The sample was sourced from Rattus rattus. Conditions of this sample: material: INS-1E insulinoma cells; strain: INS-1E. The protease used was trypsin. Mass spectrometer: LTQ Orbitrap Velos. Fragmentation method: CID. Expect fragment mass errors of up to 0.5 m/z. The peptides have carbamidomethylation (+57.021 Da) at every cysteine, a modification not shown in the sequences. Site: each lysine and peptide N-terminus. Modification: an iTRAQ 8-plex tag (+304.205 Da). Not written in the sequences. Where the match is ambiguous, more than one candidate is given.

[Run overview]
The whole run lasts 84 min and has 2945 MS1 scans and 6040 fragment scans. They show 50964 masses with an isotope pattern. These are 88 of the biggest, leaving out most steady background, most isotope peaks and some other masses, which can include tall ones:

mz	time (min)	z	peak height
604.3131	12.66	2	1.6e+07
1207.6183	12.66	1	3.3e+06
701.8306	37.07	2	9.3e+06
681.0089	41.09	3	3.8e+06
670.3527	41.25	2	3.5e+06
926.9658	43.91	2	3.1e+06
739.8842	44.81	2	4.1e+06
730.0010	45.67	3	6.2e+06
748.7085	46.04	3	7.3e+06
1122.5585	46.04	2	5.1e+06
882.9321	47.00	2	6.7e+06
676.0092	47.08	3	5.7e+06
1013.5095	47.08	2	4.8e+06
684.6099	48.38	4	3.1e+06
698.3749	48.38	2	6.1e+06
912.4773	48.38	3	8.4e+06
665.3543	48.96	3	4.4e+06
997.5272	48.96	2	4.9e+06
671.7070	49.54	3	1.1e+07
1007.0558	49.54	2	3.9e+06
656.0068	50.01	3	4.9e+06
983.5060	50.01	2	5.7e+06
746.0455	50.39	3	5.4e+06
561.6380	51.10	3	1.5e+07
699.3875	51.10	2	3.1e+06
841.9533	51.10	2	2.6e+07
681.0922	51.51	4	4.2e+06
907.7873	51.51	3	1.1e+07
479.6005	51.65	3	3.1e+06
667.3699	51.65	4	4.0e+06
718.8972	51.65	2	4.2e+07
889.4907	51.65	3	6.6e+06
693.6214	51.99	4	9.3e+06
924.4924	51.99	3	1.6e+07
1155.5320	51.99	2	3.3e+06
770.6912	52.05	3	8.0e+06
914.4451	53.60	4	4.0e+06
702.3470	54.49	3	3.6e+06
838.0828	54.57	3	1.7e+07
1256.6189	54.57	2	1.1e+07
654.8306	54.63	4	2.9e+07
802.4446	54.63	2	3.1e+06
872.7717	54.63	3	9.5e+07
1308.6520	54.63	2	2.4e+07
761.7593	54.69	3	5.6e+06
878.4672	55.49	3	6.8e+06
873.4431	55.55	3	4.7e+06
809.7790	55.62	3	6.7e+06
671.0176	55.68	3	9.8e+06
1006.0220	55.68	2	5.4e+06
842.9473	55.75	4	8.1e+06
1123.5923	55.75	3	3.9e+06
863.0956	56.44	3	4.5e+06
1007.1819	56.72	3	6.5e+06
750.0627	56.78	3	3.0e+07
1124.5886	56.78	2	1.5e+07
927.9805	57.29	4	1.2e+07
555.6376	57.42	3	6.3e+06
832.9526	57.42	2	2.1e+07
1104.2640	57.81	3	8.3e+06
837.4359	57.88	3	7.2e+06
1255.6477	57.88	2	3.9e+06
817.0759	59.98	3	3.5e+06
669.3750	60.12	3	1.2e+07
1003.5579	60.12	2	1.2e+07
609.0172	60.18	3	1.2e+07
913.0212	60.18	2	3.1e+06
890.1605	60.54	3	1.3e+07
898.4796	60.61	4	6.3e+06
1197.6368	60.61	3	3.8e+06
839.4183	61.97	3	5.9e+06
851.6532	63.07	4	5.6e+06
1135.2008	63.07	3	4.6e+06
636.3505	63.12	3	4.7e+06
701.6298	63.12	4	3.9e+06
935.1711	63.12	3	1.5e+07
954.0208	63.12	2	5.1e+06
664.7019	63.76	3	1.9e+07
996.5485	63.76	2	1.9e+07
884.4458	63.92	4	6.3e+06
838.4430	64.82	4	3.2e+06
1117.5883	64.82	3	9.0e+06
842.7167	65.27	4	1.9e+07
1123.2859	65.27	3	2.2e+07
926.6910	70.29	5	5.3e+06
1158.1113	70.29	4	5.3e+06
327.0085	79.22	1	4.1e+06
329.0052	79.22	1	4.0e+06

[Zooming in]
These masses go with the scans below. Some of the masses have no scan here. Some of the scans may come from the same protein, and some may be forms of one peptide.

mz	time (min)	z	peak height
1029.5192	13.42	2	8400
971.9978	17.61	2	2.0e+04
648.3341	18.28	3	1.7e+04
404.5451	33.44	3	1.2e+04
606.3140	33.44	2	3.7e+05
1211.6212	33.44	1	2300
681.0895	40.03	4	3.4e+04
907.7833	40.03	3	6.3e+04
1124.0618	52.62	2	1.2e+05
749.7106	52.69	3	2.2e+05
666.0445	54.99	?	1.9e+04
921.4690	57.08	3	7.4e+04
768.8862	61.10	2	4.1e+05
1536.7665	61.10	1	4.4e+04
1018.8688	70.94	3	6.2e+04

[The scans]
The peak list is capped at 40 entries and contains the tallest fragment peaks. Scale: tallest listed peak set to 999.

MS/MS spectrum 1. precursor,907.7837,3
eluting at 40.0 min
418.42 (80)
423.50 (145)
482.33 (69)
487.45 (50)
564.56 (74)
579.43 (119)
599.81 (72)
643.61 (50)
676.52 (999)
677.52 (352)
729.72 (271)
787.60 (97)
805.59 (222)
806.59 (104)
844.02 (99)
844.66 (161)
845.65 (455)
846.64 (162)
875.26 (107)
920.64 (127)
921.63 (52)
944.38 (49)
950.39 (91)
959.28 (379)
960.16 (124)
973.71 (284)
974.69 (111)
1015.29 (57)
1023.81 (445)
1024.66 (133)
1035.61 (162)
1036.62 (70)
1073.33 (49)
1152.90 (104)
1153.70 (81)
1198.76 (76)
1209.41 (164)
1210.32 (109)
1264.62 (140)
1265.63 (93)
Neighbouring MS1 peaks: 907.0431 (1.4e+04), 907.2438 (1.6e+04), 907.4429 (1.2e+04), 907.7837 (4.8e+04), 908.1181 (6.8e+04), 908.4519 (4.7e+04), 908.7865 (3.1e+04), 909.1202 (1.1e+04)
Best match: IVRGDQPGASGDNDDDEPPPLPR - firm, 99%
Protein: Membrane-associated progesterone receptor component 1 (Pgrmc1, P70580, Rattus norvegicus)
Peak annotations: y6 at 676.52, b5 at 845.65, b17++ at 1023.81, b16++ at 959.28, y6 isotope at 677.52, b6 at 973.71, b12++ at 729.72, y7 at 805.59, b5 isotope at 846.64, y9 at 1035.61, b5++ at 423.50, y11 at 1264.62, y8 at 920.64, y5 at 579.43, b6 isotope at 974.69, y17++ at 875.26, y22++ at 1152.90, y7 isotope at 806.59, b14++ at 844.02, y7-H2O at 787.60, y11 isotope at 1265.63, b1 at 418.42, b9 at 1198.76, b8++ at 564.56, b9++ at 599.81, y9 isotope at 1036.62, y4 at 482.33, y8 isotope at 921.63, b10++ at 643.61, b6++ at 487.45

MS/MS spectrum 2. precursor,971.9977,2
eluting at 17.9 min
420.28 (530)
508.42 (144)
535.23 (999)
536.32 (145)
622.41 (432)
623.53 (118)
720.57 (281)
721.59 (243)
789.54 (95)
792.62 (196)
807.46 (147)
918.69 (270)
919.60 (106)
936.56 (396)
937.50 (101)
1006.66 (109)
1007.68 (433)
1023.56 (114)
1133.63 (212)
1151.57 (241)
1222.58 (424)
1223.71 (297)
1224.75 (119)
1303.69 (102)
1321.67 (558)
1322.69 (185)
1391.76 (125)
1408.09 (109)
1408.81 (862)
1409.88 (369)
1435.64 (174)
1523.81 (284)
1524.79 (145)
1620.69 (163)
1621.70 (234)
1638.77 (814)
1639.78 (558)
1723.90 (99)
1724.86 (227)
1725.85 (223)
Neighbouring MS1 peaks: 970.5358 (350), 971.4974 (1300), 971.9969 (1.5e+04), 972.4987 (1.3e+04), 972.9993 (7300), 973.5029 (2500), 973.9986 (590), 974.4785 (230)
Best match: DDGQSESQAVNGK - firm, 99%
Protein: Chromogranin-A (Chga, P10354, Rattus norvegicus)
Peak annotations: b2 at 535.23, y11 at 1408.81, b10 at 1321.67, b1 at 420.28, y7 at 1007.68, y3 at 622.41, b9 at 1222.58, b6 at 936.56, y11 isotope at 1409.88, y9 at 1223.71, y12 at 1523.81, b4 at 720.57, b8 at 1151.57, b8-H2O at 1133.63, y5 at 792.62, b10 isotope at 1322.69, b11 at 1435.64, b5 at 807.46, y12 isotope at 1524.79, b2 isotope at 536.32, y2 at 508.42, y11-NH3 at 1391.76, y9 isotope at 1224.75, y3 isotope at 623.53, b7 at 1023.56, b10-H2O at 1303.69, b6 isotope at 937.50, b5-H2O at 789.54

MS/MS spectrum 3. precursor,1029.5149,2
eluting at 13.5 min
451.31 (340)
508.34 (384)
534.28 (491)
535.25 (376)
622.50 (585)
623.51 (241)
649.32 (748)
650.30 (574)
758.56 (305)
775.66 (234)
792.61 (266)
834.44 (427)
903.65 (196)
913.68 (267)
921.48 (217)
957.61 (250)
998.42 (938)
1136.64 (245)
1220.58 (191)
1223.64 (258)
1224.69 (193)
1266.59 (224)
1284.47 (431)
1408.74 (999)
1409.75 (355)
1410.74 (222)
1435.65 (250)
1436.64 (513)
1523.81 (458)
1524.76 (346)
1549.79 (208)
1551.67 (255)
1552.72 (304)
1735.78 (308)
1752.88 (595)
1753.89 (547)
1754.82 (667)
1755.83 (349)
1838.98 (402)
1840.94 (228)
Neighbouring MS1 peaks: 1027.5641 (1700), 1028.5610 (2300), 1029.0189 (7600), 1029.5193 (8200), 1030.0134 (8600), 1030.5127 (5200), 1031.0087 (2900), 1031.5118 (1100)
Against scan 2, the neutral mass is about 115.03 Da heavier. Shared peaks include that scan's y2, y3, y5, y9, y11 and y12. Moved by the same mass: that scan's b8 to 1266.59 (b9 here), b10 to 1436.64 (b11 here).
Best match: DDDGQSESQAVNGK - firm, 99%
Protein: Chromogranin-A (Chga, P10354, Rattus norvegicus)
Peak annotations: y11 at 1408.74, y3 at 622.50, b11 at 1436.64, y12 at 1523.81, y2 at 508.34, y11 isotope at 1409.75, y12 isotope at 1524.76, y1 at 451.31, y5 at 792.61, y9 at 1223.64, y8 at 1136.64, y3 isotope at 623.51, b9 at 1266.59, y6-NH3 at 903.65, y9 isotope at 1224.69

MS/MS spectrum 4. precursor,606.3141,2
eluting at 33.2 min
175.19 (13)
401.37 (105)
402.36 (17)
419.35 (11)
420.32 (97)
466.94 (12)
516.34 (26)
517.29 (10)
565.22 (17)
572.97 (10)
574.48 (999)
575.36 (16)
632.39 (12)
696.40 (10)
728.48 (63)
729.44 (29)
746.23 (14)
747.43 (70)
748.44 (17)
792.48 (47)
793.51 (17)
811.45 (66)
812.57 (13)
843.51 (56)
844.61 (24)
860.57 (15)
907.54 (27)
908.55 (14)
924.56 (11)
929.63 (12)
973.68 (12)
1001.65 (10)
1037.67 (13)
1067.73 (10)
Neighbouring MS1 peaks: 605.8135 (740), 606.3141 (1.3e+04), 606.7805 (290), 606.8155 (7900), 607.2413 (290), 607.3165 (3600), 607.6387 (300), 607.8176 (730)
Best match: DM(+15.99)EDLLR - firm, 99%
Protein: Rho guanine nucleotide exchange factor 1 (Arhgef1, Q9Z1I6, Rattus norvegicus)
Peak annotations: y3 at 401.37, b1 at 420.32, b4 at 811.45, y6 at 792.48, b5-NH3 at 907.54, y4 at 516.34, y3 isotope at 402.36, b5-NH3 isotope at 908.55, b4 isotope at 812.57, y1 at 175.19, y4 isotope at 517.29

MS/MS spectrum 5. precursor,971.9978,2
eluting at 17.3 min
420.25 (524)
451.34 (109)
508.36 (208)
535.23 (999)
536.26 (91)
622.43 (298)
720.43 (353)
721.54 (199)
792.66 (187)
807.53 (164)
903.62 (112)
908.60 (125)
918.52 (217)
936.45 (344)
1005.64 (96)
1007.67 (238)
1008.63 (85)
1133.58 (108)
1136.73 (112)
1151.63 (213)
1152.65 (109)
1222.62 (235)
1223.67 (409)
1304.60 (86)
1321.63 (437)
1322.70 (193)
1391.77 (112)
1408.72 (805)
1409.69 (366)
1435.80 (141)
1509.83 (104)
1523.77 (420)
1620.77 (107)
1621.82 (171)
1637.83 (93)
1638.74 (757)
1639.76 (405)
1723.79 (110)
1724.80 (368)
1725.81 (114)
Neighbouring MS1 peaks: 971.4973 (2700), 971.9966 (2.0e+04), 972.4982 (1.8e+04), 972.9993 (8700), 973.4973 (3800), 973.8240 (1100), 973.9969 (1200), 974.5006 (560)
Same precursor as scan 2. Recurring here: scan 2's b11, y2, y3, y5, y7, y9, y11 and y12.
Best match: DDGQSESQAVNGK - firm, 99%
Protein: Chromogranin-A (Chga, P10354, Rattus norvegicus)
Peak annotations: b2 at 535.23, y11 at 1408.72, b1 at 420.25, b10 at 1321.63, y12 at 1523.77, y9 at 1223.67, y11 isotope at 1409.69, b4 at 720.43, b6 at 936.45, y3 at 622.43, y7 at 1007.67, b9 at 1222.62, b6-H2O at 918.52, b8 at 1151.63, y2 at 508.36, y4 at 721.54, b10 isotope at 1322.70, y5 at 792.66, b5 at 807.53, b11 at 1435.80, y6-NH3 at 903.62, y8 at 1136.73, y11-NH3 at 1391.77, y1 at 451.34, b8 isotope at 1152.65, b8-H2O at 1133.58, b2 isotope at 536.26, b10-NH3 at 1304.60, y7 isotope at 1008.63

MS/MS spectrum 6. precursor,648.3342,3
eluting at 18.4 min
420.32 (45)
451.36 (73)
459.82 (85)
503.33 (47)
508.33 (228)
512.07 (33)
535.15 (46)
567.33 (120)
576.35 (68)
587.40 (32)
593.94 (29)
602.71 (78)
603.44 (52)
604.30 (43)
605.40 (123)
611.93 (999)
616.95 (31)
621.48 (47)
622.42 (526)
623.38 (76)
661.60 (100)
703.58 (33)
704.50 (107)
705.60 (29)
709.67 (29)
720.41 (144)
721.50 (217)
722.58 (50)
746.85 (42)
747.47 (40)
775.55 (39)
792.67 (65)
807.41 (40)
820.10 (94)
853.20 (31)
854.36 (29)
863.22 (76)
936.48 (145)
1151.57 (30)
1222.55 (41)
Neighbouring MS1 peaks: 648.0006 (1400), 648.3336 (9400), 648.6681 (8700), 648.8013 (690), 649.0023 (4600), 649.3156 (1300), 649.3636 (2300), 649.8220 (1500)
Same neutral mass as scan 2, in a different charge state. Shared peaks include scan 2's b4, b5, b6, b8, b9, y2, y3 and y5.
Best match: DDGQSESQAVNGK - firm, 99%
Protein: Chromogranin-A (Chga, P10354, Rattus norvegicus)
Peak annotations: b9++ at 611.93, y3 at 622.42, y2 at 508.33, y4 at 721.50, b6 at 936.48, b4 at 720.41, y3-NH3 at 605.40, b8-H2O++ at 567.33, y4-NH3 at 704.50, b10++ at 661.60, b6-H2O++ at 459.82, y3 isotope at 623.38, y1 at 451.36, b8++ at 576.35, y5 at 792.67, y4 isotope at 722.58, b7-H2O++ at 503.33, b1 at 420.32, b12++ at 746.85, b9 at 1222.55, b5 at 807.41, y5-NH3 at 775.55, y4-H2O at 703.58, b8 at 1151.57, y4-NH3 isotope at 705.60

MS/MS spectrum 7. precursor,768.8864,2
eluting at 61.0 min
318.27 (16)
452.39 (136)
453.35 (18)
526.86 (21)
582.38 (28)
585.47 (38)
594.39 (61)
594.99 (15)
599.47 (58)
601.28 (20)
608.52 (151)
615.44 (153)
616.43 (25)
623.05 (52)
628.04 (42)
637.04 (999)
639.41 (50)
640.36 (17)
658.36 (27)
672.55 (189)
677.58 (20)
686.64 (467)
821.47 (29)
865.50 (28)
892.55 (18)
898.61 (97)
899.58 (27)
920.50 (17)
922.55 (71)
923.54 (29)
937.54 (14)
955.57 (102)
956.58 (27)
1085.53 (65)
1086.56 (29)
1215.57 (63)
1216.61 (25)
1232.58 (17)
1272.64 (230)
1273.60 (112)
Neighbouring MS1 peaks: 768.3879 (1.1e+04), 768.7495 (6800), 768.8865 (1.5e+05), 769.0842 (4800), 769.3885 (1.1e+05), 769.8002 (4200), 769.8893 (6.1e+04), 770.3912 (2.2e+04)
Best match: FYGPEGPYGVF - firm, 99%
Protein: Membrane-associated progesterone receptor component 1 (Pgrmc1, P70580, Rattus norvegicus)
Peak annotations: b9 at 1272.64, b3 at 672.55, b2 at 615.44, b1 at 452.39, b9 isotope at 1273.60, b6 at 955.57, b5 at 898.61, y9 at 922.55, y10 at 1085.53, b8 at 1215.57, y6 at 639.41, y9 isotope at 923.54, y10 isotope at 1086.56, y5 at 582.38, y8 at 865.50, b6 isotope at 956.58, b5 isotope at 899.58, b2 isotope at 616.43, b8 isotope at 1216.61, b1 isotope at 453.35, y6 isotope at 640.36, b6-H2O at 937.54

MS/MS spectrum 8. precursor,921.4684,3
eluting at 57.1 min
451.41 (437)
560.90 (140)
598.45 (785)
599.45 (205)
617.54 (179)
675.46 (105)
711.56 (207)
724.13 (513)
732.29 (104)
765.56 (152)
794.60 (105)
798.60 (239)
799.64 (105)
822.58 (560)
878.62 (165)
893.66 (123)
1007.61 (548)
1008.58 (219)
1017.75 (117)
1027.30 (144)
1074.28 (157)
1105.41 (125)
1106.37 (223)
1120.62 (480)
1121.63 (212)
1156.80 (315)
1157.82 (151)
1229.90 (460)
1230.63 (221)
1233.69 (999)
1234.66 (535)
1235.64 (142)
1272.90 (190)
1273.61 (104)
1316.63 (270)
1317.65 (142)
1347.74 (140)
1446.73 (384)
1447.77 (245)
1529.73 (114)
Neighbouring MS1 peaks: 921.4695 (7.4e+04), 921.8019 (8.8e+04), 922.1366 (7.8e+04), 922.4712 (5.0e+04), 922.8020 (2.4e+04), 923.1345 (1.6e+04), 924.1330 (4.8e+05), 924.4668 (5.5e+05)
Best match: GQCDLELINVCNEN(+0.98)SLFK - tentative, 50% / GQCDLELINVCN(+0.98)ENSLFK - tentative, 45%
Protein: Clathrin heavy chain 1 (Cltc, P11442, Rattus norvegicus)
Peak annotations (top candidate): b8 at 1233.69, y2 at 598.45, b6 at 1007.61, b8 isotope at 1234.66, b10++ at 724.13, b7 at 1120.62, y1 at 451.41, b10 at 1446.73, b17++ or y7 at 1156.80, y8 at 1316.63, b10 isotope at 1447.77, y4 at 798.60, b6 isotope at 1008.58, b7 isotope at 1121.63, y3 at 711.56, y2 isotope at 599.45, b8++ at 617.54, y12++ or b5 at 878.62, b16-H2O++ at 1074.28, y10++ or b4 at 765.56, y8 isotope at 1317.65, b9 at 1347.74, b7++ at 560.90, b15-H2O++ at 1017.75, y10 at 1529.73, y4 isotope at 799.64

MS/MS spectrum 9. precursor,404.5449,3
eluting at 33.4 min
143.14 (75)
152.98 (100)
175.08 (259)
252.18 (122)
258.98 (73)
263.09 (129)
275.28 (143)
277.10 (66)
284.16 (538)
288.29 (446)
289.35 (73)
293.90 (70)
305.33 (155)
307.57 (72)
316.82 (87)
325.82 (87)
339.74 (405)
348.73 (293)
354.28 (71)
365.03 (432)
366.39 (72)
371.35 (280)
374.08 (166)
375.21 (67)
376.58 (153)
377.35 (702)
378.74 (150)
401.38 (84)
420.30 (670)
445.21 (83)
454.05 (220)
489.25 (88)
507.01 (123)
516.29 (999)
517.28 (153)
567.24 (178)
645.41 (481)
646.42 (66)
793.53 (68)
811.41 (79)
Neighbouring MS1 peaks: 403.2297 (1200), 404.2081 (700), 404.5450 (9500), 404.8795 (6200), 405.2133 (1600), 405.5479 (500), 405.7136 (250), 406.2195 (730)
Same neutral mass as scan 4, at another charge and at about the same time. Recurring here: scan 4's b1, b4, y1, y3 and y4.
Best match: DM(+15.99)EDLLR - firm, 99%
Protein: Rho guanine nucleotide exchange factor 1 (Arhgef1, Q9Z1I6, Rattus norvegicus)
Peak annotations: y4 at 516.29, b1 at 420.30, b2++ at 284.16, y5 at 645.41, y2 at 288.29, b3++ at 348.73, y1 at 175.08, b2 at 567.24, y4 isotope at 517.28, y3 at 401.38, b4 at 811.41, y4++ at 258.98, y5 isotope at 646.42

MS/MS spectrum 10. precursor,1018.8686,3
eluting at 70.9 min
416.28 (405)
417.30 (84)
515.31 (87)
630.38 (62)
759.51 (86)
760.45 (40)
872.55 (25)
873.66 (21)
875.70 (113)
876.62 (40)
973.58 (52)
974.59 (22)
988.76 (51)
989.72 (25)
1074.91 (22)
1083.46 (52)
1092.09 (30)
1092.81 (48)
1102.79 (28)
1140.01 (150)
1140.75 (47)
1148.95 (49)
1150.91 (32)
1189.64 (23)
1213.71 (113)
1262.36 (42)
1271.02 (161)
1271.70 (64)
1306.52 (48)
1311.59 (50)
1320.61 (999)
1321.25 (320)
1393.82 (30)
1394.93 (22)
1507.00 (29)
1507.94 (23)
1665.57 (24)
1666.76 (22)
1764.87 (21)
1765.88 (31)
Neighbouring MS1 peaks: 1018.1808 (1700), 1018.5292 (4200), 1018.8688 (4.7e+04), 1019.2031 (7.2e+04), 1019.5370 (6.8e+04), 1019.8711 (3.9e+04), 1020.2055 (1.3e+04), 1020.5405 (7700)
Best match: VGLTTVLNSGFLDEW(+31.99)LTLEDVPSGR - fair, 80%
Protein: Extended synaptotagmin-1 (Esyt1, Q9Z1X1, Rattus norvegicus), if the peptide is right
Peak annotations: b21++ at 1320.61, y4 at 416.28, b20++ at 1271.02, y20++ or b18-H2O++ at 1140.01, b6 at 875.70, y5 at 515.31, y7 at 759.51, y4 isotope at 417.30, y6 at 630.38, y9 at 973.58, b7 at 988.76, b18++ at 1148.95, y7 isotope at 760.45, b6 isotope at 876.62, b17++ at 1092.09, b11 at 1393.82, b12 at 1507.00, b8 at 1102.79, b7 isotope at 989.72, y8 at 872.55, b9 at 1189.64, b12 isotope at 1507.94, y9 isotope at 974.59, b11 isotope at 1394.93

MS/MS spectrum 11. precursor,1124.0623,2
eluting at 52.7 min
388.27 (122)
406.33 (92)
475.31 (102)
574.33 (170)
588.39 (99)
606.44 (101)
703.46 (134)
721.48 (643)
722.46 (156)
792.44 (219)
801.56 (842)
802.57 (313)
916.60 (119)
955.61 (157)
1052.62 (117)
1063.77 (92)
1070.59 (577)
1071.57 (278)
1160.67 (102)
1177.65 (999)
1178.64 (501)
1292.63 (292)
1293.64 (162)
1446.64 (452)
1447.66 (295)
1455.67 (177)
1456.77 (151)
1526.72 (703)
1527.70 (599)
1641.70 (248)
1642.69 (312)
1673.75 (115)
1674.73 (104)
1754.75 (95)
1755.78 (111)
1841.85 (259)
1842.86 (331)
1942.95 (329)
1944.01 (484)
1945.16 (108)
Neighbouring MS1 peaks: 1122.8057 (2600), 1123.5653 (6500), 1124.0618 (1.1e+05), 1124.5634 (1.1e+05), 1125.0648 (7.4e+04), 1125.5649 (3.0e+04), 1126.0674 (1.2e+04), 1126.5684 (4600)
Best match: TSIDAYDNFDNISLAQR - firm, 99%
Protein: Clathrin heavy chain 1 (Cltc, P11442, Rattus norvegicus)
Peak annotations: y10 at 1177.65, y7 at 801.56, y13 at 1526.72, b4 at 721.48, y13 isotope at 1527.70, b7 at 1070.59, y10 isotope at 1178.64, b10 at 1446.64, y16 isotope at 1842.86, y7 isotope at 802.57, y14 isotope at 1642.69, b10 isotope at 1447.66, y11 at 1292.63, b7 isotope at 1071.57, y16 at 1841.85, y14 at 1641.70, b5 at 792.44, y12 at 1455.67, y5 at 574.33, y11 isotope at 1293.64, b6 at 955.61, b4 isotope at 722.46, y12 isotope at 1456.77, b4-H2O at 703.46, y8 at 916.60, b7-H2O at 1052.62, b12 at 1673.75, y15 isotope at 1755.78, b12 isotope at 1674.73, b2-H2O at 475.31, b3 at 606.44, b3-H2O at 588.39, y15 at 1754.75, b1 at 406.33

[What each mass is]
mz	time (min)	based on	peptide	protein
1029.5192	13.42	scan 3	DDDGQSESQAVNGK	Chga
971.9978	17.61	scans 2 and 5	DDGQSESQAVNGK	Chga
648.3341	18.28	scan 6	DDGQSESQAVNGK	Chga
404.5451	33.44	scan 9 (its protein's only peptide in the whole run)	DM(+15.99)EDLLR	Arhgef1 (rests on one peptide)
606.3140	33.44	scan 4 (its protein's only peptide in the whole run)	DM(+15.99)EDLLR	Arhgef1 (rests on one peptide)
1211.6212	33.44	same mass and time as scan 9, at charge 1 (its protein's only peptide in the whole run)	DM(+15.99)EDLLR	Arhgef1 (rests on one peptide)
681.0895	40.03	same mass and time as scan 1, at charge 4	IVRGDQPGASGDNDDDEPPPLPR	Pgrmc1
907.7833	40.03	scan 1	IVRGDQPGASGDNDDDEPPPLPR	Pgrmc1
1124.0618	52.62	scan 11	TSIDAYDNFDNISLAQR	Cltc
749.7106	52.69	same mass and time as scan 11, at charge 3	TSIDAYDNFDNISLAQR	Cltc
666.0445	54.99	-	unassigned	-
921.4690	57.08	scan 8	GQCDLELINVCNEN(+0.98)SLFK (site uncertain)	Cltc
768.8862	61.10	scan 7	FYGPEGPYGVF	Pgrmc1
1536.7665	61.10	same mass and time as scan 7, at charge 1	FYGPEGPYGVF	Pgrmc1
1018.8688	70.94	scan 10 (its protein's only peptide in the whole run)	VGLTTVLNSGFLDEW(+31.99)LTLEDVPSGR (uncertain)	Esyt1, if the peptide is right (rests on one peptide)

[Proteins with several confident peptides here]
- Scans 1 and 7: 2 peptides of Membrane-associated progesterone receptor component 1 (Pgrmc1, P70580, Rattus norvegicus). These scans cover residues 45-67 and 106-116 of its 195 residues.
- Scans 2, 3, 5 and 6: 2 peptides of Chromogranin-A (Chga, P10354, Rattus norvegicus). These scans cover residues 281-294 of its 466 residues.
- Scans 8 and 11: 2 peptides of Clathrin heavy chain 1 (Cltc, P11442, Rattus norvegicus). These scans cover residues 924-941 and 1482-1498 of its 1675 residues.